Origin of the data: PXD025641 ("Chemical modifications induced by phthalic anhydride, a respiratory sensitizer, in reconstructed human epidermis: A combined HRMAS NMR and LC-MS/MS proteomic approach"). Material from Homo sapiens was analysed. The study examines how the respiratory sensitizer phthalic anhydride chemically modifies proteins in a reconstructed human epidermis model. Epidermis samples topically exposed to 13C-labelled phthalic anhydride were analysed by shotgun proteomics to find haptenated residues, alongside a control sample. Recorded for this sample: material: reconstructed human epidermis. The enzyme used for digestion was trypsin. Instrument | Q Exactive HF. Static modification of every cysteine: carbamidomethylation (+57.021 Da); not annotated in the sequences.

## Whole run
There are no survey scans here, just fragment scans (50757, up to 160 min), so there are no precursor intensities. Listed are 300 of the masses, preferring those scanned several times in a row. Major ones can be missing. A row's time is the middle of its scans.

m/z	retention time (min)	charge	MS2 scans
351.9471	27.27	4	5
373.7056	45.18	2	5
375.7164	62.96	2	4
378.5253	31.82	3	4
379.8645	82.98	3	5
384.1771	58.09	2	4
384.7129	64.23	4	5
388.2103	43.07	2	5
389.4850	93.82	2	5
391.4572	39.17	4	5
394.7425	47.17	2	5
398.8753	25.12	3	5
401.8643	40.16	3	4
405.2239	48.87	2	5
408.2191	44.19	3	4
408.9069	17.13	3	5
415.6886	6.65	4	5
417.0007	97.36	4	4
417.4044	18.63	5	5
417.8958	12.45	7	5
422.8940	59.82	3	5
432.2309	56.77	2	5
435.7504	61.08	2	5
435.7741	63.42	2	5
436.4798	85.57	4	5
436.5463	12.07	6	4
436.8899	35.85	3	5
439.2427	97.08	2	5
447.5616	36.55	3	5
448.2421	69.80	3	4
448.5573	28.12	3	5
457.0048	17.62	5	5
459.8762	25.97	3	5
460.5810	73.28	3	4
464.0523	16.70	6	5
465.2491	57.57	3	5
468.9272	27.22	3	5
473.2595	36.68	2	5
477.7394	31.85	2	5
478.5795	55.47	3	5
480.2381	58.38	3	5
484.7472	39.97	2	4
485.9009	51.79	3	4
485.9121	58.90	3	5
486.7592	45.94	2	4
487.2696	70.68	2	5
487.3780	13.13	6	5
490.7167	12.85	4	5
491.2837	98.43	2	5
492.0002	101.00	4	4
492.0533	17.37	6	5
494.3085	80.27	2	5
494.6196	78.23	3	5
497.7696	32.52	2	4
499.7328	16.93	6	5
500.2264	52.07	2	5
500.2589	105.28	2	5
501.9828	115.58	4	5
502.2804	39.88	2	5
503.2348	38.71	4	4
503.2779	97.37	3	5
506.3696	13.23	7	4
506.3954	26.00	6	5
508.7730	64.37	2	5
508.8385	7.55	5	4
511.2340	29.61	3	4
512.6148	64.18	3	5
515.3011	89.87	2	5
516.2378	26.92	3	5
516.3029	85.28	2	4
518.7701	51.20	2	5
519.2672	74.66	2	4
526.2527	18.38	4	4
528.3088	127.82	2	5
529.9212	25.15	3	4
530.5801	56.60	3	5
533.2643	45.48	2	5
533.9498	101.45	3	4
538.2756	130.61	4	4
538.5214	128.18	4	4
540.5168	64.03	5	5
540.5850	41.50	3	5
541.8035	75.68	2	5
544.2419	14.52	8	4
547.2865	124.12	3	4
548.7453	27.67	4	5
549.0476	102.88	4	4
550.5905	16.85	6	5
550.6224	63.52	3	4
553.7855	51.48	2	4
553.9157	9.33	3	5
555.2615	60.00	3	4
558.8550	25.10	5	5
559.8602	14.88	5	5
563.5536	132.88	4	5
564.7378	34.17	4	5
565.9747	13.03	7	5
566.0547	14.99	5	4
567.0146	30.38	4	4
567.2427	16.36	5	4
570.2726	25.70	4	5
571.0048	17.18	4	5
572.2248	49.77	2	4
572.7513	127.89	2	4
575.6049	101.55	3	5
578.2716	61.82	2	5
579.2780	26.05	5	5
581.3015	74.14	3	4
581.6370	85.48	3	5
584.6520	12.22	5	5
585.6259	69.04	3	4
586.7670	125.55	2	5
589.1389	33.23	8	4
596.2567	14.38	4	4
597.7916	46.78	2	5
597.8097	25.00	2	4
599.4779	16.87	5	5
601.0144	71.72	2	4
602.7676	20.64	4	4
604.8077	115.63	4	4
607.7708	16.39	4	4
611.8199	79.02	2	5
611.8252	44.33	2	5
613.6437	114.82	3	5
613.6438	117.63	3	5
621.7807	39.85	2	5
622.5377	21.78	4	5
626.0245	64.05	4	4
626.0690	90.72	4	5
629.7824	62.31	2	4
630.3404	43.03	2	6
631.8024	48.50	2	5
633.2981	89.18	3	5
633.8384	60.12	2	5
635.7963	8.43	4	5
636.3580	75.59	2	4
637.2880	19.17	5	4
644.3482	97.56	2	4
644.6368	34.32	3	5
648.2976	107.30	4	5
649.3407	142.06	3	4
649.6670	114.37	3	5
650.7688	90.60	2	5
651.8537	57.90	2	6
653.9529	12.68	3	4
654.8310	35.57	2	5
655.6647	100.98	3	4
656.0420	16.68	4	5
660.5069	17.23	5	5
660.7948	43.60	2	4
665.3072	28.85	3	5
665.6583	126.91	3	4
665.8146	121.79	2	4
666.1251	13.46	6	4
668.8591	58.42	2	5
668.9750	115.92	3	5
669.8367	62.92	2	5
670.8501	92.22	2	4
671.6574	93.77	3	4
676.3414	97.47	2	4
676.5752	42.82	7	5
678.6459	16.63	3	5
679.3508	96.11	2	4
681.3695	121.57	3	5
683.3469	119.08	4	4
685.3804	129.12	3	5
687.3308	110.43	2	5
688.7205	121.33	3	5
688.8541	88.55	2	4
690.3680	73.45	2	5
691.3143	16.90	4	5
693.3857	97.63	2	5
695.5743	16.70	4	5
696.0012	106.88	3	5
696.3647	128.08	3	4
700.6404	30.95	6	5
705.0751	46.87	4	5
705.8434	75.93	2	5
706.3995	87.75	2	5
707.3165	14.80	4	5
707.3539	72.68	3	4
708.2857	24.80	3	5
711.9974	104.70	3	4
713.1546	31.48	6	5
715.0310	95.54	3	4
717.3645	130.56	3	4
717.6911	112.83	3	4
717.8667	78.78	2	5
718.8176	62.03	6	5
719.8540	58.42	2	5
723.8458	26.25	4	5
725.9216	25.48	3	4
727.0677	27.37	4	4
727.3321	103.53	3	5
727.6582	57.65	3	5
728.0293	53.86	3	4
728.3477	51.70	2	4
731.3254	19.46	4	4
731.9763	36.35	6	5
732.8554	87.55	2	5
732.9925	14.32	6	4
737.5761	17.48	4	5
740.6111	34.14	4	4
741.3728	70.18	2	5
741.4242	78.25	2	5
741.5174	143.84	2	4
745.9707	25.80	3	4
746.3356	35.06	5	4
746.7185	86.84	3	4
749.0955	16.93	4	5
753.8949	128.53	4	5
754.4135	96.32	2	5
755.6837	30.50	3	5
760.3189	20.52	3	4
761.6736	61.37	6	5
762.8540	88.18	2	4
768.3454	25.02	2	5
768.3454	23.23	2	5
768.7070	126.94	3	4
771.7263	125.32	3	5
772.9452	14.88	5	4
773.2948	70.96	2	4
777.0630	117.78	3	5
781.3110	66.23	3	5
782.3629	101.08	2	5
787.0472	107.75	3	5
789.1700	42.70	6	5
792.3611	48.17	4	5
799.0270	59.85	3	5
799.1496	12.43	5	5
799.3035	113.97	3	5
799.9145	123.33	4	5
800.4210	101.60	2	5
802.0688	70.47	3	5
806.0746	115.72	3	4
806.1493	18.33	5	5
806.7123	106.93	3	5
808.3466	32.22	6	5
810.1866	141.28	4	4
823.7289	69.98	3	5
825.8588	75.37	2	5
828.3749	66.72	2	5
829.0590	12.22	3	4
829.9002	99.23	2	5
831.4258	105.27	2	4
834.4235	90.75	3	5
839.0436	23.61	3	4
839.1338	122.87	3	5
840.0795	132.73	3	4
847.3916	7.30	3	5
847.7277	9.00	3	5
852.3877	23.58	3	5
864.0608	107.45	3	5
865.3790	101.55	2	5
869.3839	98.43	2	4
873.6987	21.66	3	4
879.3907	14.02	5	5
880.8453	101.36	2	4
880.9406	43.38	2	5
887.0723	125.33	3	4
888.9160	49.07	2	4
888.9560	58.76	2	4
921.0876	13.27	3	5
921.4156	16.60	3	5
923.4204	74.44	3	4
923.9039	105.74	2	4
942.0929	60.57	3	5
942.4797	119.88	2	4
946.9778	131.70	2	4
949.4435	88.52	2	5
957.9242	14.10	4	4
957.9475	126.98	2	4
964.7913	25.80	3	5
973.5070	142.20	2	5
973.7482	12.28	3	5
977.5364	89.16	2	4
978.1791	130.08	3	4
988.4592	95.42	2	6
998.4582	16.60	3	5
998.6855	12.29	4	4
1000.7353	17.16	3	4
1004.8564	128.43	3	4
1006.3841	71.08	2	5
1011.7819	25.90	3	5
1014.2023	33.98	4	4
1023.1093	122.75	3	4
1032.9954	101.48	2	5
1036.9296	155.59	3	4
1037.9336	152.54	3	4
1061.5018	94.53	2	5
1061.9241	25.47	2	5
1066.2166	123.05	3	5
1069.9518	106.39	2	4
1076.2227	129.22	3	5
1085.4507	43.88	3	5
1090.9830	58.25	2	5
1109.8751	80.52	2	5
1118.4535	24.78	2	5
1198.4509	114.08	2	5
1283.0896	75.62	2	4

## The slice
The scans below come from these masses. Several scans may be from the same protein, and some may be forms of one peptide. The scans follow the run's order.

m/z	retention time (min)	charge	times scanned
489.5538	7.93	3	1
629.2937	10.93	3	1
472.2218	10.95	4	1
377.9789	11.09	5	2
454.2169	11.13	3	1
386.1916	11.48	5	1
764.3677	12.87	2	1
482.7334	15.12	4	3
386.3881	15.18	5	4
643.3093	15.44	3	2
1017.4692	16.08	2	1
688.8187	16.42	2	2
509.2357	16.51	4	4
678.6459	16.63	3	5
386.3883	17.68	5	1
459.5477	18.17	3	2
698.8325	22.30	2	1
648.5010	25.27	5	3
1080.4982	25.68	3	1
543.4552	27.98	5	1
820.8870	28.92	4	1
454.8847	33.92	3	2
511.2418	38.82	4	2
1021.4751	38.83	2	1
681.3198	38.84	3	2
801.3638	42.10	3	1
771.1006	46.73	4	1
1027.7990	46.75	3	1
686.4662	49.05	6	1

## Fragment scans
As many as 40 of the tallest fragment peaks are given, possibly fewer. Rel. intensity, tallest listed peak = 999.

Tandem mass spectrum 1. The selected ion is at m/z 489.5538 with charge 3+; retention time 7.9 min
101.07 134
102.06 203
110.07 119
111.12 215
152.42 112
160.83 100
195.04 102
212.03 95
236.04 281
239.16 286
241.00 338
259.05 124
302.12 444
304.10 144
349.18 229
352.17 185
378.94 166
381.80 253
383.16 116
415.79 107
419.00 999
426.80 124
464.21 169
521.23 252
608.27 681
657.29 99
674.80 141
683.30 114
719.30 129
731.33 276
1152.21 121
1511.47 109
Matched peaks:
* 608.27 = y6+
* 731.33 = b6+
* 521.23 = y5+
* 349.18 = y3+
* 102.06 = imm(E)
* 464.21 = y4+
* 674.80 = y12-NH3++
* 101.07 = imm(Q)
* 719.30 = y7-NH3+
* 683.30 = y12++
Possible sequences:
* TTRNEEQSGDSSR [very strong]
Source protein: Filaggrin (FLG, P20930)

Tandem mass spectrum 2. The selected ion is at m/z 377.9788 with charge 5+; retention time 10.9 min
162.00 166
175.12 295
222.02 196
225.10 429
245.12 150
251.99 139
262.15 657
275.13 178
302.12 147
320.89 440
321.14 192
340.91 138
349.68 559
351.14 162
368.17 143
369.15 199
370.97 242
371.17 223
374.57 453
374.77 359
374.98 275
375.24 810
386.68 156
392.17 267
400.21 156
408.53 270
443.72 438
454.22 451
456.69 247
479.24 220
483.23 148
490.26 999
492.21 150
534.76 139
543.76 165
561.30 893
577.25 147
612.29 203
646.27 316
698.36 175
Matched peaks:
* 490.26 = y4+
* 561.30 = y5+
* 375.24 = y3+
* 262.15 = y2+
* 349.68 = y6++
* 374.57 = prec-NH3^5
* 454.22 = y12+++
* 443.72 = y8++
* 225.10 = b2+
* 374.77 = prec-NH3^5 13C
* 646.27 = b6-NH3+
* 175.12 = y1+
* 374.98 = prec-NH3^5 13C2
* 408.53 = y11+++
* 392.17 = b7-NH3++
* 456.69 = b8-NH3++
* 479.24 = y9++
* 612.29 = y11++
* 369.15 = b4+
* 275.13 = internal-HH
* 698.36 = y6+
* 543.76 = y10++
* 351.14 = b4-H2O+
* 400.21 = y7++
* 245.12 = y2-NH3+
* 492.21 = b9-NH3++
* 534.76 = y10-H2O++
Possible sequences:
* HSGSR[Deamidated]HHEASTHADISR [strong]
Source protein: Filaggrin (FLG, P20930)

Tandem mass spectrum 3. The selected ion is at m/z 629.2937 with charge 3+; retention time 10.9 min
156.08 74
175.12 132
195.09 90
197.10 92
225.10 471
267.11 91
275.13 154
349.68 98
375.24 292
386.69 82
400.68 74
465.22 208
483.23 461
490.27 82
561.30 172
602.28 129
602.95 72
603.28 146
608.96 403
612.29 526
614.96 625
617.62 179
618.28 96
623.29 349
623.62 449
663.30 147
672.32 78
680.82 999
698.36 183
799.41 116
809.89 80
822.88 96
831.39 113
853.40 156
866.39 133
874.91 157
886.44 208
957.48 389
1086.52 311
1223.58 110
The same neutral mass as scan 2, at another charge and at about the same time. Shared peaks include scan 2's b2+, y1+, y3+, y4+, y5+, y6+, y6++ and y11++.
Matched peaks:
* 680.82 = y12++
* 612.29 = y11++
* 225.10 = b2+
* 623.62 = prec-NH3+++
* 957.48 = y9+
* 623.29 = prec-H2O+++
* 1086.52 = y10+
* 375.24 = y3+
* 886.44 = y8+
* 698.36 = y6+
* 561.30 = y5+
* 874.91 = y16++
* 275.13 = internal-HH
* 663.30 = b6+
* 603.28 = y11-H2O++
* 866.39 = y16-NH3++
* 175.12 = y1+
* 799.41 = y7+
* 831.39 = y15++
* 1223.58 = y11+
* 349.68 = y6++
* 822.88 = y15-NH3++
* 197.10 = a2+
* 267.11 = internal-HE
* 490.27 = y4+
* 400.68 = b7++
Possible sequences:
* HSGSR[Deamidated]HHEASTHADISR [strong]
Source protein: Filaggrin (FLG, P20930)

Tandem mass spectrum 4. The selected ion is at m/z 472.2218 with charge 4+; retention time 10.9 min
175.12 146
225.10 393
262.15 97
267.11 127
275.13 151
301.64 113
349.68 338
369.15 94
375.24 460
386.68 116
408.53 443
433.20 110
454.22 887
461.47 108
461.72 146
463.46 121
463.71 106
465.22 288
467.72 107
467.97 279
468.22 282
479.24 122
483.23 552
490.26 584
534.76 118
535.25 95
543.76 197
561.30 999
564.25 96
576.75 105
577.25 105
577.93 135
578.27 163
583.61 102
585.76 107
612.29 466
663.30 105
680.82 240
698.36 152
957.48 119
Same neutral mass as scan 2, at another charge and at about the same time. Shared peaks include scan 2's y5+, y6+, y6++, y9++, y10++, y11++, y11+++ and y12+++.
Matched peaks:
* 561.30 = y5+
* 454.22 = y12+++
* 490.26 = y4+
* 612.29 = y11++
* 375.24 = y3+
* 408.53 = y11+++
* 225.10 = b2+
* 349.68 = y6++
* 468.22 = prec-NH3++++ 13C
* 467.97 = prec-NH3++++
* 680.82 = y12++
* 543.76 = y10++
* 698.36 = y6+
* 275.13 = internal-HH
* 175.12 = y1+
* 267.11 = internal-HE
* 479.24 = y9++
* 957.48 = y9+
* 534.76 = y10-H2O++
* 467.72 = prec-H2O++++
* 585.76 = b11-H2O++
* 663.30 = b6+
* 583.61 = y16+++
* 262.15 = y2+
* 535.25 = y10-NH3++
* 369.15 = b4+
Possible sequences:
* HSGSR[Deamidated]HHEASTHADISR [strong]
Source protein: Filaggrin (FLG, P20930)

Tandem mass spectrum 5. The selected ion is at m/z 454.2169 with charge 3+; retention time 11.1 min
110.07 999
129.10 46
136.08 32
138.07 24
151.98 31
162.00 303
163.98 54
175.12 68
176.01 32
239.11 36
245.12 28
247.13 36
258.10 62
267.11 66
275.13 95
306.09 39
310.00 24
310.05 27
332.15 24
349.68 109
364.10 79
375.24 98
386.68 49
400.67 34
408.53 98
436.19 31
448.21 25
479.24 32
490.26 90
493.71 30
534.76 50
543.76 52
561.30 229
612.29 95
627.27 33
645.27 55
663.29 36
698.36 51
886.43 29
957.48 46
Relative to scan 2, the neutral mass is about 525.23 Da lighter. Shared peaks include scan 2's y4+, y5+, y6+, y6++, y9++, y10++, y11++ and y11+++.
Matched peaks:
* 110.07 = imm(H)
* 561.30 = y5+
* 349.68 = y6++
* 375.24 = y3+
* 408.53 = y11+++
* 612.29 = y11++
* 275.13 = b2+
* 490.26 = y4+
* 175.12 = y1+
* 267.11 = internal-HE
* 645.27 = b6-H2O+
* 543.76 = y10++
* 698.36 = y6+
* 534.76 = y10-H2O++
* 957.48 = y9+
* 239.11 = internal-TH
* 247.13 = a2+
* 663.29 = b6+
* 400.67 = b7++
* 479.24 = y9++
* 436.19 = b8++
* 493.71 = b9++
* 886.43 = y8+
* 245.12 = y2-NH3+
* 448.21 = prec-H2O+++
* 332.15 = b6++
* 138.07 = b2++
Possible sequences:
* HHEASTHADISR [very strong]
Source protein: Filaggrin (FLG, P20930)

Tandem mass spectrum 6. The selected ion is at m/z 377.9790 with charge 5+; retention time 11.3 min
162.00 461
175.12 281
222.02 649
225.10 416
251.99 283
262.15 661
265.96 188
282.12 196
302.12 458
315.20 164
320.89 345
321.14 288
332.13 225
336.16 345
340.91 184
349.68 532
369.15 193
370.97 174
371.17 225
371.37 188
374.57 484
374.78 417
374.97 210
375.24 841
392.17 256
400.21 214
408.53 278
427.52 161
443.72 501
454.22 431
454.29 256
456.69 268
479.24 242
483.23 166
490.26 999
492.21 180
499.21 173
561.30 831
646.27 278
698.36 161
Same neutral mass as scan 4, in a different charge state and at about the same time. The peaks in common include scan 4's y3+, y4+, y5+, y6+, y6++, y9++, y11+++ and y12+++.
Matched peaks:
* 490.26 = y4+
* 375.24 = y3+
* 561.30 = y5+
* 262.15 = y2+
* 349.68 = y6++
* 443.72 = y8++
* 374.57 = prec-NH3^5
* 454.22 = y12+++
* 374.78 = prec-NH3^5 13C
* 225.10 = b2+
* 175.12 = y1+
* 646.27 = b6-NH3+
* 408.53 = y11+++
* 456.69 = b8-NH3++
* 392.17 = b7-NH3++
* 479.24 = y9++
* 400.21 = y7++
* 374.97 = prec-NH3^5 13C2
* 282.12 = b3+
* 369.15 = b4+
* 492.21 = b9-NH3++
* 698.36 = y6+
Possible sequences:
* HSGSR[Deamidated]HHEASTHADISR [strong]
Source protein: Filaggrin (FLG, P20930)

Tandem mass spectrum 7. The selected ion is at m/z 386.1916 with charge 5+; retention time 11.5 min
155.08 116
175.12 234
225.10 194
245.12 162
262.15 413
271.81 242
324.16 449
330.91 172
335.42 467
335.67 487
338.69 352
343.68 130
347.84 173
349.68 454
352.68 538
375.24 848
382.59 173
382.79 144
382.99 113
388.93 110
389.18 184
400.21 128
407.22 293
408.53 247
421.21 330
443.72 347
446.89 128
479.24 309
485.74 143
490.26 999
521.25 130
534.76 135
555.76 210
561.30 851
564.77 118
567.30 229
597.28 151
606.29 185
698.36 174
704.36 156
Against scan 5, the neutral mass is about 566.29 Da heavier. Recurring here: that scan's y1+, y3+, y4+, y5+, y6+, y6++, y9++ and y11+++. Shifted by that mass, divided by the ion's charge: that scan's b2++ to 421.21 (b7++ here).
Matched peaks:
* 490.26 = y4+
* 561.30 = y5+
* 375.24 = y3+
* 352.68 = b6++
* 349.68 = y6++
* 324.16 = b8+++
* 262.15 = y2+
* 443.72 = y8++
* 421.21 = b7++
* 479.24 = y9++
* 408.53 = y11+++
* 175.12 = y1+
* 567.30 = b5+
* 555.76 = b10-H2O++
* 225.10 = b2+
* 606.29 = b11-H2O++
* 698.36 = y6+
* 347.84 = b9+++
* 382.59 = prec-H2O^5
* 245.12 = y2-NH3+
* 704.36 = b6+
* 382.79 = prec-NH3^5
* 485.74 = b8++
* 534.76 = y10-H2O++
* 343.68 = b6-H2O++
* 521.25 = b9++
* 400.21 = y7++
* 564.77 = b10++
* 382.99 = prec-NH3^5 13C
Possible sequences:
* HSVSRHHEASTHADISR [very strong]
Source protein: Filaggrin (FLG, P20930)

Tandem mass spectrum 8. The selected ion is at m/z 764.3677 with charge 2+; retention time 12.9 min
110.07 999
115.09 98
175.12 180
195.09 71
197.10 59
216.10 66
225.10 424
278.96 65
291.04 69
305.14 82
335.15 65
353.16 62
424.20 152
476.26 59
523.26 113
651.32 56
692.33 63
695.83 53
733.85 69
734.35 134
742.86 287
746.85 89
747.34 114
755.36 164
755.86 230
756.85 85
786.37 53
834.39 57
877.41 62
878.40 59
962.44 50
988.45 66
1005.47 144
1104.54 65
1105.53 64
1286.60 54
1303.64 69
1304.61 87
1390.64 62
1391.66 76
Matched peaks:
* 110.07 = imm(H)
* 225.10 = b2+
* 755.86 = prec-NH3++
* 175.12 = y1+
* 755.36 = prec-H2O++
* 424.20 = b4+
* 1005.47 = y9+
* 523.26 = b5+
* 1303.64 = y12+
* 988.45 = y9-NH3+
* 216.10 = internal-SQ
* 1104.54 = y10+
* 335.15 = b3-H2O+
* 692.33 = y6+
* 877.41 = y8+
* 353.16 = b3+
* 1390.64 = y13+
* 476.26 = y4+
* 197.10 = a2+
* 651.32 = b6+
* 1286.60 = y12-NH3+
* 695.83 = y13++
Possible sequences:
* HSQAVQGQSEGSR[Deamidated]R [strong]
Source protein: Filaggrin (FLG, P20930)

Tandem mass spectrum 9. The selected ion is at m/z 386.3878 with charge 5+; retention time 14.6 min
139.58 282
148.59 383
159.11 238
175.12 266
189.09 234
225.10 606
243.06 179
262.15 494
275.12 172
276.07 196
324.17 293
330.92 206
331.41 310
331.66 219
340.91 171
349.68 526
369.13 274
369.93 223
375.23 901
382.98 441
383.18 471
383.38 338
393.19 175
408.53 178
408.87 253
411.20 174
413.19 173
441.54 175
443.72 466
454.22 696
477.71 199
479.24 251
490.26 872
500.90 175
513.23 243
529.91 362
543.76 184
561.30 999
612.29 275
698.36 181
Against scan 7, this peptide measures about 0.98 Da heavier. Recurring here: that scan's y3+, y4+, y5+, y6+, y6++, y8++, y9++ and y11+++.
Matched peaks:
* 561.30 = y5+
* 375.23 = y3+
* 490.26 = y4+
* 454.22 = y12+++
* 225.10 = b2+
* 349.68 = y6++
* 262.15 = y2+
* 383.18 = prec-NH3^5 13C
* 443.72 = y8++
* 382.98 = prec-NH3^5
* 383.38 = prec-NH3^5 13C2
* 324.17 = b3+
* 612.29 = y11++
* 175.12 = y1+
* 408.87 = y11+++ 13C
* 479.24 = y9++
* 513.23 = b9-NH3++
* 477.71 = b8-NH3++
* 543.76 = y10++
* 698.36 = y6+
* 408.53 = y11+++
* 393.19 = b4-H2O+
* 411.20 = b4+
* 413.19 = b7-NH3++
* 275.12 = internal-HH
Possible sequences:
* HSVSR[Deamidated]HHEASTHADISR [strong]
Source protein: Filaggrin (FLG, P20930)

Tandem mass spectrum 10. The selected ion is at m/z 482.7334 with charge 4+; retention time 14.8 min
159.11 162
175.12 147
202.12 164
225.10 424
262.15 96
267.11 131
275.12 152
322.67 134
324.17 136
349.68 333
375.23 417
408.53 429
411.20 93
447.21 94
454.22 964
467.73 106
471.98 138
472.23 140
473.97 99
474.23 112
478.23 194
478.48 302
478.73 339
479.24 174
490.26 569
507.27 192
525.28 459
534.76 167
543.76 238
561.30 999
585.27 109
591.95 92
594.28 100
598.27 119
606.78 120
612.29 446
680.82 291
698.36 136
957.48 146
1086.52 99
The same neutral mass as scan 9, at another charge and at about the same time. Shared peaks include scan 9's y5+, y6+, y6++, y9++, y10++, y11++, y11+++ and y12+++.
Matched peaks:
* 561.30 = y5+
* 454.22 = y12+++
* 490.26 = y4+
* 612.29 = y11++
* 408.53 = y11+++
* 225.10 = b2+
* 375.23 = y3+
* 478.73 = prec-NH3++++ 13C
* 349.68 = y6++
* 478.48 = prec-NH3++++
* 680.82 = y12++
* 543.76 = y10++
* 478.23 = prec-H2O++++
* 479.24 = y9++
* 534.76 = y10-H2O++
* 275.12 = internal-HH
* 175.12 = y1+
* 957.48 = y9+
* 324.17 = b3+
* 698.36 = y6+
* 267.11 = internal-HE
* 606.78 = b11-H2O++
* 585.27 = b16+++
* 1086.52 = y10+
* 262.15 = y2+
* 411.20 = b4+
Possible sequences:
* HSVSR[Deamidated]HHEASTHADISR [strong]
Source protein: Filaggrin (FLG, P20930)

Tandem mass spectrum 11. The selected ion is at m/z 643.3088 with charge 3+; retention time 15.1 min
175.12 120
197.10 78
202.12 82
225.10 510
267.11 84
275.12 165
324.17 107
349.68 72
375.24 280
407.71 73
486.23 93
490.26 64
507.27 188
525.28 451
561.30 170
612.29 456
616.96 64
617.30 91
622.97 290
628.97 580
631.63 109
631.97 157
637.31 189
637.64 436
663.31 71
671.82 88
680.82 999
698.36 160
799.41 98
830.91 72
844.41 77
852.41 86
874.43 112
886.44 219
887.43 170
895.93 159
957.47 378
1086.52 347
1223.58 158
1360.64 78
Same neutral mass as scan 10, at another charge and at about the same time. Recurring here: that scan's y4+, y5+, y6+, y6++, y9+, y10+, y11++ and y12++.
Matched peaks:
* 680.82 = y12++
* 225.10 = b2+
* 612.29 = y11++
* 637.64 = prec-NH3+++
* 957.47 = y9+
* 1086.52 = y10+
* 375.24 = y3+
* 886.44 = y8+
* 637.31 = prec-H2O+++
* 561.30 = y5+
* 275.12 = internal-HH
* 698.36 = y6+
* 895.93 = y16++
* 1223.58 = y11+
* 175.12 = y1+
* 324.17 = b3+
* 799.41 = y7+
* 486.23 = b8++
* 671.82 = y12-H2O++
* 852.41 = y15++
* 267.11 = internal-HE
* 1360.64 = y12+
* 197.10 = a2+
* 349.68 = y6++
* 490.26 = y4+
Possible sequences:
* HSVSR[Deamidated]HHEASTHADISR [strong]
Source protein: Filaggrin (FLG, P20930)

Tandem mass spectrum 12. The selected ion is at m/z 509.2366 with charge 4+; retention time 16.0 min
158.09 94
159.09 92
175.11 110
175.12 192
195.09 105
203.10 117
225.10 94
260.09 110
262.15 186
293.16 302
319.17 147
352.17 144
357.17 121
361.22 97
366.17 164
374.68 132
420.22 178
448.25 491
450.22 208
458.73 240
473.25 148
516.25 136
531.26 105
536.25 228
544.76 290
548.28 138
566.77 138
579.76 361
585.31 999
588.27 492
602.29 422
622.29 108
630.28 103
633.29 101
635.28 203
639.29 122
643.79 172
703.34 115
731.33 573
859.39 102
Matched peaks:
* 585.31 = y5+
* 731.33 = b6+
* 588.27 = y11++
* 448.25 = y4+
* 602.29 = b5+
* 579.76 = y11-NH3++
* 293.16 = y5++
* 544.76 = y10++
* 458.73 = y8++
* 536.25 = y10-NH3++
* 450.22 = y8-NH3++
* 175.12 = y1+
* 262.15 = y2+
* 643.79 = y12-NH3++
* 366.17 = b6++
* 473.25 = b4+
* 516.25 = y9++
* 357.17 = b6-H2O++
* 203.10 = b2+
* 703.34 = a6+
* 260.09 = internal-SGD
* 175.11 = a2+
* 859.39 = b7+
* 361.22 = y3+
* 225.10 = internal-HS
* 158.09 = y1-NH3+
Possible sequences:
* TTRNEEQSGDSSR[Deamidated]HSVSR [strong]
Source protein: Filaggrin (FLG, P20930)

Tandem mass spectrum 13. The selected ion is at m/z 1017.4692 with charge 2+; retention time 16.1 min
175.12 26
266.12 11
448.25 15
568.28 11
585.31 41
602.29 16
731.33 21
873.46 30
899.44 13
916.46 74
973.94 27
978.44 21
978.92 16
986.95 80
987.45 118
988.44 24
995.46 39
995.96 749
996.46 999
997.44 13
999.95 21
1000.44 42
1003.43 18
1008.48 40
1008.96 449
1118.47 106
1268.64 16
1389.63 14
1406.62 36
Matched peaks:
* 1008.96 = prec-NH3++
* 1118.47 = b10+
* 916.46 = y8+
* 585.31 = y5+
* 175.12 = y1+
* 731.33 = b6+
* 602.29 = b5+
* 448.25 = y4+
* 899.44 = y8-NH3+
* 568.28 = y5-NH3+
Possible sequences:
* TTRNEEQSGDSSR[Deamidated]HSVSR [very weak]
Source protein: Filaggrin (FLG, P20930), if the peptide is right

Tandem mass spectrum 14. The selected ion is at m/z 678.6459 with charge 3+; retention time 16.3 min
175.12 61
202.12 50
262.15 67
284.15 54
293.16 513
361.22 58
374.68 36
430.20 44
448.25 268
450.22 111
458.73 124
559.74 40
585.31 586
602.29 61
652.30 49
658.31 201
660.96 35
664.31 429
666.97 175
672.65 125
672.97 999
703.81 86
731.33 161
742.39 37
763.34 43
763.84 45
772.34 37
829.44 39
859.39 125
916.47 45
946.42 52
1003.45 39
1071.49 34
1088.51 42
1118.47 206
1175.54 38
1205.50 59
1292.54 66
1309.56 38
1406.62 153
Same neutral mass as scan 12, at another charge and at about the same time. The peaks in common include scan 12's b7+, y1+, y2+, y3+, y4+, y5+, y5++ and y8++.
Matched peaks:
* 672.97 = prec-NH3+++
* 585.31 = y5+
* 293.16 = y5++
* 448.25 = y4+
* 1118.47 = b10+
* 731.33 = b6+
* 859.39 = b7+
* 672.65 = prec-H2O+++
* 458.73 = y8++
* 450.22 = y8-NH3++
* 262.15 = y2+
* 1292.54 = b12+
* 602.29 = b5+
* 175.12 = y1+
* 1205.50 = b11+
* 361.22 = y3+
* 284.15 = y5-H2O++
* 946.42 = b8+
* 652.30 = y12++
* 916.47 = y8+
* 430.20 = b7++
* 1088.51 = y10+
* 559.74 = b10++
* 1003.45 = b9+
* 1175.54 = y11+
* 742.39 = y6+
* 772.34 = y14-H2O++
* 1071.49 = y10-NH3+
Possible sequences:
* TTRNEEQSGDSSR[Deamidated]HSVSR [strong]
Source protein: Filaggrin (FLG, P20930)

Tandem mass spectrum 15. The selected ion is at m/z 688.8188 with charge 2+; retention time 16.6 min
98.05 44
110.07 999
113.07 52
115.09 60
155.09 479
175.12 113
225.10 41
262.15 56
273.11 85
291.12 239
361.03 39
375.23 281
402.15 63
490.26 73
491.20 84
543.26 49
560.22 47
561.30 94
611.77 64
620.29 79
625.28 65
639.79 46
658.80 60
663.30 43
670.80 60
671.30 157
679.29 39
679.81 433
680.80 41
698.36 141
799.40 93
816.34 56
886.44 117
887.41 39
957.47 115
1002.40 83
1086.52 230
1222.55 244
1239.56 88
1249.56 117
Relative to scan 5, this peptide measures about 15.99 Da heavier. The peaks in common include scan 5's y1+, y3+, y4+, y5+, y6+, y8+ and y9+. Shifted by that mass, divided by the ion's charge: scan 5's b2+ to 291.12, y11++ to 620.29.
Matched peaks:
* 110.07 = imm(H)
* 679.81 = prec-H2O++
* 375.23 = y3+
* 1222.55 = y11-NH3+
* 291.12 = b2+
* 1086.52 = y10+
* 698.36 = y6+
* 886.44 = y8+
* 957.47 = y9+
* 175.12 = y1+
* 561.30 = y5+
* 799.40 = y7+
* 1239.56 = y11+
* 273.11 = b2-H2O+
* 491.20 = b4+
* 1002.40 = b9+
* 620.29 = y11++
* 490.26 = y4+
* 611.77 = y11-NH3++
* 402.15 = b3-H2O+
* 262.15 = y2+
* 816.34 = b7+
* 560.22 = b5-H2O+
Possible sequences:
* HH[Oxidation]EASTHADISR [moderate]
Source protein: Filaggrin (FLG, P20930), if the peptide is right

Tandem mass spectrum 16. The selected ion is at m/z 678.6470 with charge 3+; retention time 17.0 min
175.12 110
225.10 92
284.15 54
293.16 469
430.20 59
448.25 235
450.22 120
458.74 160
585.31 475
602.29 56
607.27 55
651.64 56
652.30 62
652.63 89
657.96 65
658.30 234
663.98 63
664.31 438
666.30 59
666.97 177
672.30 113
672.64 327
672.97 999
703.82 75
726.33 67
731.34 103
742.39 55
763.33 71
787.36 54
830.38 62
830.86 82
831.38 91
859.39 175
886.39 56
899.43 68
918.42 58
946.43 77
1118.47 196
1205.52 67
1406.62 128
The same neutral mass as scan 12, at another charge. Shared peaks include that scan's b5+, b6+, b7+, y1+, y4+, y5+, y5++ and y8++.
Matched peaks:
* 672.97 = prec-NH3+++
* 585.31 = y5+
* 293.16 = y5++
* 672.64 = prec-H2O+++
* 448.25 = y4+
* 1118.47 = b10+
* 859.39 = b7+
* 458.74 = y8++
* 450.22 = y8-NH3++
* 175.12 = y1+
* 731.34 = b6+
* 225.10 = internal-HS
* 946.43 = b8+
* 899.43 = y8-NH3+
* 1205.52 = b11+
* 652.30 = y12++
* 430.20 = b7++
* 918.42 = a8+
* 602.29 = b5+
* 742.39 = y6+
* 284.15 = y5-H2O++
Possible sequences:
* TTRNEEQSGDSSR[Deamidated]HSVSR [strong]
Source protein: Filaggrin (FLG, P20930)

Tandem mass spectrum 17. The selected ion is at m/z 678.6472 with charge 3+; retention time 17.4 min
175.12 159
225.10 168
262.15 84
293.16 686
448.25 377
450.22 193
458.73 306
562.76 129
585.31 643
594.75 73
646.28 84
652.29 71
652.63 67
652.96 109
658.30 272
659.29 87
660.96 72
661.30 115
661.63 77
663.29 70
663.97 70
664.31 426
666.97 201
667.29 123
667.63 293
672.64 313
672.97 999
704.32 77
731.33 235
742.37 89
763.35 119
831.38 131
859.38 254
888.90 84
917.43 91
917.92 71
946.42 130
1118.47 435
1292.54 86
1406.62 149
Matched peaks:
* 672.97 = prec-NH3+++ 13C
* 293.16 = y5++
* 585.31 = y5+
* 1118.47 = b10+
* 448.25 = y4+
* 672.64 = prec-NH3+++
* 859.38 = b7+
* 731.33 = b6+
* 225.10 = internal-HS
* 175.12 = y1+
* 946.42 = b8+
* 1292.54 = b12+
* 262.15 = y2+
Possible sequences:
* TTRNEEQSGDSSRHSVSR selected as M+1 [strong]
Source protein: Filaggrin (FLG, P20930)

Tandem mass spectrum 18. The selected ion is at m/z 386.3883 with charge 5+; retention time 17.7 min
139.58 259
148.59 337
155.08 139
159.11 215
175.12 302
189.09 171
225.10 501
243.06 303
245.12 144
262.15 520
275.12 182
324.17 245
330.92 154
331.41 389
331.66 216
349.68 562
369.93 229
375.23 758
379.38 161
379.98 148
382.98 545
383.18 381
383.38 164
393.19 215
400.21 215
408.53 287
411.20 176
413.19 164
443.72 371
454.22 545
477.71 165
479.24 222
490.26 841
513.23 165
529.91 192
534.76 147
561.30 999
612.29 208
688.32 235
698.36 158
Matched peaks:
* 561.30 = y5+
* 490.26 = y4+
* 375.23 = y3+
* 349.68 = y6++
* 454.22 = y12+++
* 262.15 = y2+
* 225.10 = b2+
* 443.72 = y8++
* 175.12 = y1+
* 408.53 = y11+++
* 324.17 = b3+
* 479.24 = y9++
* 400.21 = y7++
* 393.19 = b4-H2O+
* 612.29 = y11++
* 275.12 = internal-HH
* 411.20 = b4+
* 698.36 = y6+
* 534.76 = y10-H2O++
* 245.12 = y2-NH3+
Possible sequences:
* HSVSRHHEASTHADISR selected as M+1 [strong]
Source protein: Filaggrin (FLG, P20930)

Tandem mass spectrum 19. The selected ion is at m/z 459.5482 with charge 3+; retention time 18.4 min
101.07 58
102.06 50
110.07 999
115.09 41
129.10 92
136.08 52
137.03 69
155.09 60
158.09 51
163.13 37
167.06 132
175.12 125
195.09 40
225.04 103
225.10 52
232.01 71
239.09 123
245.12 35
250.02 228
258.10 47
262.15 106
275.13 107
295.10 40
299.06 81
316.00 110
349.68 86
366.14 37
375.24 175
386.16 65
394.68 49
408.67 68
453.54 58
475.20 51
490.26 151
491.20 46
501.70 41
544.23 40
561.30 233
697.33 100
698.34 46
Against scan 5, this peptide measures about 15.99 Da heavier. Shared peaks include scan 5's b2+, y1+, y3+, y4+ and y5+. Moved by the same mass, divided by the ion's charge: scan 5's b7++ to 408.67, b9++ to 501.70.
Matched peaks:
* 110.07 = imm(H)
* 561.30 = y5+
* 375.24 = y3+
* 490.26 = y4+
* 175.12 = y1+
* 275.13 = b2+
* 262.15 = y2+
* 697.33 = y6-NH3+
* 408.67 = b7++
* 386.16 = b3-H2O+
* 453.54 = prec-H2O+++
* 225.10 = internal-H[Oxidation]A
* 158.09 = y1-NH3+
* 475.20 = b4+
* 102.06 = imm(E)
* 501.70 = b9++
* 544.23 = b5-H2O+
* 245.12 = y2-NH3+
Possible sequences:
* HHEASTH[Oxidation]ADISR [weak]
Source protein: Filaggrin (FLG, P20930), if the peptide is right

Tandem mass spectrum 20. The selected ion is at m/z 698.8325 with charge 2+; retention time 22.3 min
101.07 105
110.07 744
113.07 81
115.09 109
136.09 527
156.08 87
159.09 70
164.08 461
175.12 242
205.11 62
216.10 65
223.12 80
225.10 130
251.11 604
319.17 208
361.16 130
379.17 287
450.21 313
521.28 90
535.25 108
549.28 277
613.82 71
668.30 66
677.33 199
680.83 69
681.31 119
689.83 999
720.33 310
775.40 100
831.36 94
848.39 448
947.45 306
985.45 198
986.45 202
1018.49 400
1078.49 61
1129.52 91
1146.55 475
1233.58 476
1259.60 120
Matched peaks:
* 689.83 = prec-H2O++
* 110.07 = imm(H)
* 251.11 = b2+
* 136.09 = a1+
* 1233.58 = y12+
* 1146.55 = y11+
* 164.08 = b1+
* 848.39 = y8+
* 1018.49 = y10+
* 450.21 = b4+
* 720.33 = y7+
* 947.45 = y9+
* 379.17 = b3+
* 549.28 = b5+
* 175.12 = y1+
* 319.17 = y3+
* 677.33 = b6+
* 361.16 = b3-H2O+
* 535.25 = y5+
* 101.07 = imm(Q)
* 831.36 = y8-NH3+
* 1129.52 = y11-NH3+
* 521.28 = a5+
* 223.12 = a2+
* 216.10 = internal-SQ
* 1078.49 = b10+
Possible sequences:
* [Delta:H(2)C(2)]-HSQAVQGQSEGSR [moderate]
Source protein: Filaggrin (FLG, P20930), if the peptide is right

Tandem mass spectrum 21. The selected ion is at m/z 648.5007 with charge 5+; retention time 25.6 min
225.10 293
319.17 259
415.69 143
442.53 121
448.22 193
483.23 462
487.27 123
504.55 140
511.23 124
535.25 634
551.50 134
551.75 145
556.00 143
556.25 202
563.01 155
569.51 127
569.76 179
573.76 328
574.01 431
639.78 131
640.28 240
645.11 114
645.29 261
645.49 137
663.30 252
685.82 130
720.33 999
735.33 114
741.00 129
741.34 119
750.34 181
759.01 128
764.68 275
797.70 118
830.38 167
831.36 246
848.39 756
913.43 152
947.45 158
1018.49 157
Matched peaks:
* 720.33 = y7+
* 848.39 = y8+
* 535.25 = y5+
* 225.10 = b2+
* 319.17 = y3+
* 663.30 = y6+
* 831.36 = y8-NH3+
* 448.22 = y4+
* 830.38 = y8-H2O+
* 947.45 = y9+
* 1018.49 = y10+
* 415.69 = y8-H2O++
* 685.82 = y13++
Possible sequences:
* HSGSRHHEASTHADISRHSQAVQGQSEGSR selected as M+2 [weak]
* HSGSRHHEASTHADISRHSQ[Deamidated]AVQGQSEGSR selected as M+1 [very weak]
A deamidated peptide is hard to tell from a heavier isotope of the unmodified one.
Source protein: Filaggrin (FLG, P20930)

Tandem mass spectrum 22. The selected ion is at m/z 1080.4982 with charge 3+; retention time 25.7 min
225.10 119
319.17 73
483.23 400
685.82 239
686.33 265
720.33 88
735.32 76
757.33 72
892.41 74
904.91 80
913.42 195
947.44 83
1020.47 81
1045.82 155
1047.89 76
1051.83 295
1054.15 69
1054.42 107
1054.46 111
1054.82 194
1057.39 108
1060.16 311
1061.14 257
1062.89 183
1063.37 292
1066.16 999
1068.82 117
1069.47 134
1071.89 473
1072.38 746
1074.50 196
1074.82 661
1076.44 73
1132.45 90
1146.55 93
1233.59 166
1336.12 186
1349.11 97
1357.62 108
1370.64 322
Matched peaks:
* 1370.64 = y13+
* 686.33 = y13++ 13C
* 685.82 = y13++
* 1233.59 = y12+
* 225.10 = b2+
* 1146.55 = y11+
* 720.33 = y7+
* 947.44 = y9+
* 319.17 = y3+
Possible sequences:
* HSGSRHHEASTHADISRHSQAVQGQSEGSR selected as M+3 [weak]
Source protein: Filaggrin (FLG, P20930), if the peptide is right

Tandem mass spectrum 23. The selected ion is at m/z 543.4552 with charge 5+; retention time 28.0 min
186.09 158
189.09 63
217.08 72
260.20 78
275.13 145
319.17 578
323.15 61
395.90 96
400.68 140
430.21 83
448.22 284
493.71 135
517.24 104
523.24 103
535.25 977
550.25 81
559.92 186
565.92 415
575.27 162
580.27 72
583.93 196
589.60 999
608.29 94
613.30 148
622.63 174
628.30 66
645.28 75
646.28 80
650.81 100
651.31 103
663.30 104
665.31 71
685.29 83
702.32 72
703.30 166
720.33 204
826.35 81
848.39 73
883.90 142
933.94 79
Compared with scan 5, the neutral mass is about 1352.61 Da heavier. Shared peaks include scan 5's b2+, b7++ and b9++.
Matched peaks:
* 589.60 = b16+++
* 535.25 = y5+
* 319.17 = y3+
* 565.92 = b15+++
* 448.22 = y4+
* 720.33 = y7+
* 622.63 = b17+++
* 703.30 = y7-NH3+
* 186.09 = internal-QG
* 275.13 = b2+
* 883.90 = b16++
* 400.68 = b7++
* 493.71 = b9++
* 517.24 = y5-H2O+
* 523.24 = b14+++
* 608.29 = y12-H2O++
* 430.21 = y4-H2O+
* 550.25 = b10++
* 646.28 = y6-NH3+
* 645.28 = b6-H2O+
* 848.39 = y8+
* 702.32 = y7-H2O+
* 217.08 = internal-SE
* 665.31 = b18+++
* 189.09 = internal-ST
* 323.15 = y6-H2O++
Possible sequences:
* HHEASTHADISR[Deamidated]HSQAVQGQSEGSR [moderate]
* HHEASTHADISRHSQ[Deamidated]AVQGQSEGSR [very weak]
Too few site-determining ions to place the modification firmly.
Source protein: Filaggrin (FLG, P20930), if the peptide is right

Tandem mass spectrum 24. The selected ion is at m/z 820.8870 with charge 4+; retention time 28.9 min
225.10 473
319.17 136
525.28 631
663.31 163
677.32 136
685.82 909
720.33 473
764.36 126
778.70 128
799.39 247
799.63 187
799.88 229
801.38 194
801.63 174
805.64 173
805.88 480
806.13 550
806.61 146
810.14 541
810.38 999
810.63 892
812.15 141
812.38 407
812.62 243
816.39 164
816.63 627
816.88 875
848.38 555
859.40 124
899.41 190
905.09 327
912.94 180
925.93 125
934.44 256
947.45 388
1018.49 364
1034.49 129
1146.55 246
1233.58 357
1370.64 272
Matched peaks:
* 685.82 = y13++
* 848.38 = y8+
* 720.33 = y7+
* 225.10 = b2+
* 947.45 = y9+
* 1018.49 = y10+
* 1233.58 = y12+
* 1370.64 = y13+
* 1146.55 = y11+
* 912.94 = y17-NH3++
* 663.31 = y6+
* 319.17 = y3+
Possible sequences:
* HSVSRHHEASTHADISRHSQAVQGQSEGSR selected as M+2 [strong]
Source protein: Filaggrin (FLG, P20930)

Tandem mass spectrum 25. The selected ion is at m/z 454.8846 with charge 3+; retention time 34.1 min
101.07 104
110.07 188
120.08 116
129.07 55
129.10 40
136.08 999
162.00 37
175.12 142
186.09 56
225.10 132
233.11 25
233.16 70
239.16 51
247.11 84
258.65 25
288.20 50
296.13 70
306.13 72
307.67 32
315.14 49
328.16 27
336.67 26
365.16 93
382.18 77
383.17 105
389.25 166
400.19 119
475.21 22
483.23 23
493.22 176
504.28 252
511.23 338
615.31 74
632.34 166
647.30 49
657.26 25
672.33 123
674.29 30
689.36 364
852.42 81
Matched peaks:
* 136.08 = imm(Y)
* 689.36 = y6+
* 511.23 = b5+
* 504.28 = y4+
* 110.07 = imm(H)
* 493.22 = b5-H2O+
* 389.25 = y3+
* 632.34 = y5+
* 175.12 = y1+
* 225.10 = b2+
* 672.33 = y6-NH3+
* 383.17 = b4+
* 101.07 = imm(Q)
* 365.16 = b4-H2O+
* 247.11 = b5-H2O++
* 852.42 = y7+
* 615.31 = y5-NH3+
* 296.13 = b3+
* 186.09 = internal-GQ
* 288.20 = y2+
* 307.67 = y5-H2O++
* 674.29 = b6+
* 336.67 = y6-NH3++
* 657.26 = b6-NH3+
* 483.23 = a5+
Possible sequences:
* HSASQYGQDTIR [very strong]
Source protein: Filaggrin (FLG, P20930)

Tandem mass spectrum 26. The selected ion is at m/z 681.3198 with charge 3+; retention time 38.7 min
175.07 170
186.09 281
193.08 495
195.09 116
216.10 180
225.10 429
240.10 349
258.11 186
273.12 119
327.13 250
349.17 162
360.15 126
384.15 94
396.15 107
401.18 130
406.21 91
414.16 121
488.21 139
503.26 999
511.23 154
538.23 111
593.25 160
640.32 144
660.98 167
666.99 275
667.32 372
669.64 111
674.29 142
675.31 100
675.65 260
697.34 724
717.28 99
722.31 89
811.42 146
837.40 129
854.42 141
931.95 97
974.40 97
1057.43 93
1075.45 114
Relative to scan 25, the neutral mass is about 679.31 Da heavier. Shared peaks include scan 25's b2+, b5+ and b6+. Shifted by that mass: that scan's y1+ to 854.42 (y8+ here).
Matched peaks:
* 503.26 = y5+
* 697.34 = y7+
* 225.10 = b2+
* 186.09 = internal-GQ
* 675.65 = prec-NH3+++
* 216.10 = internal-SQ
* 175.07 = internal-SS
* 349.17 = y7++
* 511.23 = b5+
* 640.32 = y6+
* 674.29 = b6+
* 854.42 = y8+
* 837.40 = y8-NH3+
* 195.09 = internal-GH
* 1075.45 = b10+
* 538.23 = b10++
* 974.40 = b9+
* 1057.43 = b10-H2O+
* 406.21 = y4+
Possible sequences:
* HSASQYGQDTIR[Deamidated]GHPGSSR [strong]
Source protein: Filaggrin (FLG, P20930)

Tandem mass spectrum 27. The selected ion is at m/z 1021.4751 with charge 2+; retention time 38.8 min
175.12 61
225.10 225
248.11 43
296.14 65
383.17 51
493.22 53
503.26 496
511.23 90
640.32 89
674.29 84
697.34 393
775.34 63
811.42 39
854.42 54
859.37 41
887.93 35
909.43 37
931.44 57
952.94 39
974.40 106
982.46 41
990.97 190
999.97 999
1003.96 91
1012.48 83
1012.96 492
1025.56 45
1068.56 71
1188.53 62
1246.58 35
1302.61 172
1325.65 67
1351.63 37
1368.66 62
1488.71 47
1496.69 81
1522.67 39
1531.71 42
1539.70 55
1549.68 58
Same neutral mass as scan 26, at another charge and at about the same time. Shared peaks include that scan's b2+, b5+, b6+, b9+, y5+, y6+, y7+ and y8+.
Matched peaks:
* 503.26 = y5+
* 1012.96 = prec-NH3++
* 697.34 = y7+
* 225.10 = b2+
* 974.40 = b9+
* 511.23 = b5+
* 640.32 = y6+
* 674.29 = b6+
* 1012.48 = prec-H2O++
* 1068.56 = y10+
* 296.14 = b3+
* 1368.66 = y13+
* 1188.53 = b11+
* 175.12 = y1+
* 1539.70 = b14+
* 854.42 = y8+
* 493.22 = b5-H2O+
* 383.17 = b4+
* 1531.71 = y14+
* 859.37 = b8+
* 952.94 = y18++
* 1522.67 = b14-NH3+
* 1351.63 = y13-NH3+
* 909.43 = y17++
Possible sequences:
* HSASQYGQDTIR[Deamidated]GHPGSSR [strong]
Source protein: Filaggrin (FLG, P20930)

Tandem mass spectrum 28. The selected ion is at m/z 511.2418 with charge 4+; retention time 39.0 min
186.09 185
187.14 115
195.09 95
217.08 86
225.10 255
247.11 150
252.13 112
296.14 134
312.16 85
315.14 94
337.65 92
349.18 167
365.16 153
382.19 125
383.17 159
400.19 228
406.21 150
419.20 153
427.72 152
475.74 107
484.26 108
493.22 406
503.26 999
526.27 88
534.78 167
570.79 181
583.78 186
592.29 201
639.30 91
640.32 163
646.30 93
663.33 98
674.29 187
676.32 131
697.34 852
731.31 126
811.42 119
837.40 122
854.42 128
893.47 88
The same neutral mass as scan 26, in a different charge state and at about the same time. Shared peaks include that scan's b2+, b6+, y4+, y5+, y6+, y7+, y7++ and y8+.
Matched peaks:
* 503.26 = y5+
* 697.34 = y7+
* 493.22 = b5-H2O+
* 225.10 = b2+
* 592.29 = y11++
* 674.29 = b6+
* 583.78 = y11-NH3++
* 186.09 = internal-GQ
* 349.18 = y7++
* 534.78 = y10++
* 640.32 = y6+
* 383.17 = b4+
* 365.16 = b4-H2O+
* 419.20 = y8-NH3++
* 427.72 = y8++
* 247.11 = b5-H2O++
* 406.21 = y4+
* 296.14 = b3+
* 676.32 = y13-NH3++
* 854.42 = y8+
* 731.31 = b7+
* 837.40 = y8-NH3+
* 252.13 = y5++
* 484.26 = y9++
* 475.74 = y9-NH3++
* 195.09 = internal-GH
* 646.30 = a6+
* 337.65 = b6++
* 526.27 = y10-NH3++
* 217.08 = internal-DT
Possible sequences:
* HSASQYGQDTIR[Deamidated]GHPGSSR [strong]
Source protein: Filaggrin (FLG, P20930)

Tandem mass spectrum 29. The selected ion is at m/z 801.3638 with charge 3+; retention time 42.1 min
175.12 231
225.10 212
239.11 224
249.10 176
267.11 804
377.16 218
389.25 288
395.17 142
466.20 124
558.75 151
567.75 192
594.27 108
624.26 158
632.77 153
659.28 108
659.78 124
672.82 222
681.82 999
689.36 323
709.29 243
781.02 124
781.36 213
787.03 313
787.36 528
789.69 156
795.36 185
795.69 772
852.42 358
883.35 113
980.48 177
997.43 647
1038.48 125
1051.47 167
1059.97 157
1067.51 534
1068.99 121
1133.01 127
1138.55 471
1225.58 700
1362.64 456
Compared with scan 25, the neutral mass is about 1039.44 Da heavier. The peaks in common include scan 25's y1+, y3+, y6+ and y7+.
Matched peaks:
* 681.82 = y12++
* 267.11 = b2+
* 795.69 = prec-NH3+++
* 1225.58 = y11+
* 1067.51 = y9+
* 1138.55 = y10+
* 1362.64 = y12+
* 852.42 = y7+
* 689.36 = y6+
* 389.25 = y3+
* 709.29 = b6+
* 175.12 = y1+
* 239.11 = a2+
* 672.82 = y12-H2O++
* 377.16 = b3-H2O+
* 225.10 = internal-HS
* 795.36 = prec-H2O+++
* 980.48 = y8+
* 249.10 = b2-H2O+
* 624.26 = b11-NH3++
* 1059.97 = y19-NH3++
* 632.77 = b11++
* 395.17 = b3+
* 1133.01 = y20++
* 466.20 = b4+
* 659.78 = b12-H2O++ 13C
* 883.35 = b8+
* 594.27 = b5+
* 659.28 = b12-H2O++
Possible sequences:
* HEQAQDSSR[Deamidated]HSASQYGQDTIR [strong]
Source protein: Filaggrin (FLG, P20930)

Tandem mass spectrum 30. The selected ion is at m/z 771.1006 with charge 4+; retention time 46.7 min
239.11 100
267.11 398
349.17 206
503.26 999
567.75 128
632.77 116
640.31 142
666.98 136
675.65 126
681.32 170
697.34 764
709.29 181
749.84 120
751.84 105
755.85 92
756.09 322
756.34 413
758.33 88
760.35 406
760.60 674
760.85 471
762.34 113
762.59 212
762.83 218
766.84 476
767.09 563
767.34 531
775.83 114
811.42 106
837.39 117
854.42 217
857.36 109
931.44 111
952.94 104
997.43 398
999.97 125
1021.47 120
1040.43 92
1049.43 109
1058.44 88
Matched peaks:
* 503.26 = y5+
* 697.34 = y7+
* 267.11 = b2+
* 349.17 = y7++
* 709.29 = b6+
* 681.32 = y19+++
* 640.31 = y6+
* 1021.47 = y19++
* 775.83 = b14++
* 1049.43 = b19-NH3++
* 857.36 = b15++
* 952.94 = y18++
* 239.11 = a2+
Possible sequences:
* HEQAQDSSRHSASQ[Deamidated]YGQDTIRGHPGSSR selected as M+1 [moderate]
* HEQ[Deamidated]AQDSSRHSASQYGQDTIRGHPGSSR selected as M+1 [very weak]
* HEQAQ[Deamidated]DSSRHSASQYGQDTIRGHPGSSR selected as M+1 [very weak]
* HEQAQDSSRHSASQYGQ[Deamidated]DTIRGHPGSSR selected as M+1 [very weak]
Source protein: Filaggrin (FLG, P20930)

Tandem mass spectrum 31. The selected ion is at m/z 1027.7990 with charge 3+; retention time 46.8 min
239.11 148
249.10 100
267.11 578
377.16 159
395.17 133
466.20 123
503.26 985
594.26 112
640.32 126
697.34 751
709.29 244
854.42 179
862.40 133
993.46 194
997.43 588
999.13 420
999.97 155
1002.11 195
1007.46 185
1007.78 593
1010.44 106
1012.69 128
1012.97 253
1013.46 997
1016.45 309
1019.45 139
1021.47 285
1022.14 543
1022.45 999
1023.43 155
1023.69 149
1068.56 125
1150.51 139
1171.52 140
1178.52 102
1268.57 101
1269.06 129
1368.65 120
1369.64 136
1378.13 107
Matched peaks:
* 1013.46 = y19-NH3++ 13C
* 503.26 = y5+
* 697.34 = y7+
* 267.11 = b2+
* 1021.47 = y19++
* 1012.97 = y19-NH3++
* 709.29 = b6+
* 377.16 = b3-H2O+
* 239.11 = a2+
* 395.17 = b3+
* 640.32 = y6+
* 466.20 = b4+
* 1368.65 = y13+
* 594.26 = b5+
* 249.10 = b2-H2O+
Possible sequences:
* HEQAQDSSRHSASQYGQ[Deamidated]DTIRGHPGSSR selected as M+1 [weak]
* HEQAQDSSRHSASQ[Deamidated]YGQDTIRGHPGSSR selected as M+1 [very weak]
Source protein: Filaggrin (FLG, P20930)

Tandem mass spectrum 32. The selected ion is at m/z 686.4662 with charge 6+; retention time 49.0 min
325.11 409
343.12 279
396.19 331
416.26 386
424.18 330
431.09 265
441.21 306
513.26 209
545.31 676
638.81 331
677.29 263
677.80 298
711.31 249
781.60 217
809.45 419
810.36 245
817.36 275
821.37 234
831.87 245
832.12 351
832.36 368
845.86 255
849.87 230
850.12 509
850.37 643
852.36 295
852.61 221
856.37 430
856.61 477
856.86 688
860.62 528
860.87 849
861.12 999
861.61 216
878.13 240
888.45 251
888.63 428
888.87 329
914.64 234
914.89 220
Matched peaks:
* 545.31 = y4+
* 416.26 = y3+
* 441.21 = b5-H2O+
* 343.12 = b4-NH3+
* 888.45 = y8+
* 513.26 = y9++
Possible sequences:
* QGSSVSQDSDSEGHSEDSERWSGSASRN[Deamidated]HHGSAQEQLR selected as M+1 [very weak]
* QGSSVSQDSDSEGHSEDSERWSGSASRNHHGSAQEQLR selected as M+2 [very weak]
* QGSSVSQ[Deamidated]DSDSEGHSEDSERWSGSASRNHHGSAQEQLR selected as M+1 [very weak]
* Q[Deamidated]GSSVSQDSDSEGHSEDSERWSGSASRNHHGSAQEQLR selected as M+1 [very weak]
A deamidated peptide is hard to tell from a heavier isotope of the unmodified one.
Source protein: Filaggrin (FLG, P20930), if the peptide is right

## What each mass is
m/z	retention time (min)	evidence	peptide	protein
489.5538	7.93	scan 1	TTRNEEQSGDSSR	FLG
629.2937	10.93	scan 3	HSGSR[Deamidated]HHEASTHADISR	FLG
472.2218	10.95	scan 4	HSGSR[Deamidated]HHEASTHADISR	FLG
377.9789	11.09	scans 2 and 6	HSGSR[Deamidated]HHEASTHADISR	FLG
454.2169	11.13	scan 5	HHEASTHADISR	FLG
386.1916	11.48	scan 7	HSVSRHHEASTHADISR	FLG
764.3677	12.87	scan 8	HSQAVQGQSEGSR[Deamidated]R	FLG
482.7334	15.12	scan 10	HSVSR[Deamidated]HHEASTHADISR	FLG
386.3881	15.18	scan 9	HSVSR[Deamidated]HHEASTHADISR	FLG
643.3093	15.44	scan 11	HSVSR[Deamidated]HHEASTHADISR	FLG
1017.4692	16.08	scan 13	TTRNEEQSGDSSR[Deamidated]HSVSR (only a guess)	FLG, if the peptide is right
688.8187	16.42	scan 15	HH[Oxidation]EASTHADISR (uncertain)	FLG, if the peptide is right
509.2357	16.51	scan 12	TTRNEEQSGDSSR[Deamidated]HSVSR	FLG
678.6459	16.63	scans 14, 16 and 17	TTRNEEQSGDSSR[Deamidated]HSVSR	FLG
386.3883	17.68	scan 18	HSVSRHHEASTHADISR selected as M+1	FLG
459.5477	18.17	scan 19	HHEASTH[Oxidation]ADISR (uncertain)	FLG, if the peptide is right
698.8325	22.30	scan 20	[Delta:H(2)C(2)]-HSQAVQGQSEGSR (uncertain)	FLG, if the peptide is right
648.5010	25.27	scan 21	HSGSRHHEASTHADISRHSQAVQGQSEGSR selected as M+2 (uncertain)	FLG
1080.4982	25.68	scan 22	HSGSRHHEASTHADISRHSQAVQGQSEGSR selected as M+3 (uncertain)	FLG, if the peptide is right
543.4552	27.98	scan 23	HHEASTHADISR[Deamidated]HSQAVQGQSEGSR (uncertain)	FLG, if the peptide is right
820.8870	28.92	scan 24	HSVSRHHEASTHADISRHSQAVQGQSEGSR selected as M+2	FLG
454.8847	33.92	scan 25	HSASQYGQDTIR	FLG
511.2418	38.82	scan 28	HSASQYGQDTIR[Deamidated]GHPGSSR	FLG
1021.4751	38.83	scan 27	HSASQYGQDTIR[Deamidated]GHPGSSR	FLG
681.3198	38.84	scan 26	HSASQYGQDTIR[Deamidated]GHPGSSR	FLG
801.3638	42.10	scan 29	HEQAQDSSR[Deamidated]HSASQYGQDTIR	FLG
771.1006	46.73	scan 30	HEQAQDSSRHSASQ[Deamidated]YGQDTIRGHPGSSR selected as M+1 (uncertain)	FLG
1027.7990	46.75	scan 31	HEQAQDSSRHSASQYGQ[Deamidated]DTIRGHPGSSR selected as M+1 (uncertain)	FLG
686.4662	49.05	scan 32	QGSSVSQDSDSEGHSEDSERWSGSASRN[Deamidated]HHGSAQEQLR selected as M+1 (only a guess)	FLG, if the peptide is right

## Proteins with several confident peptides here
- Scans 1, 2, 3, 4, 5, 6, 7, 8, 9, 10, 11, 12, 14, 16, 17, 18, 21, 24, 25, 26, 27, 28, 29, 30 and 31: 12 peptides of Filaggrin (FLG, P20930). These scans cover residues 2853-2883, 3091-3118 and 3164-3206 of its 4061 residues. Scans 13, 15, 19, 20, 22, 23 and 32 may belong here too.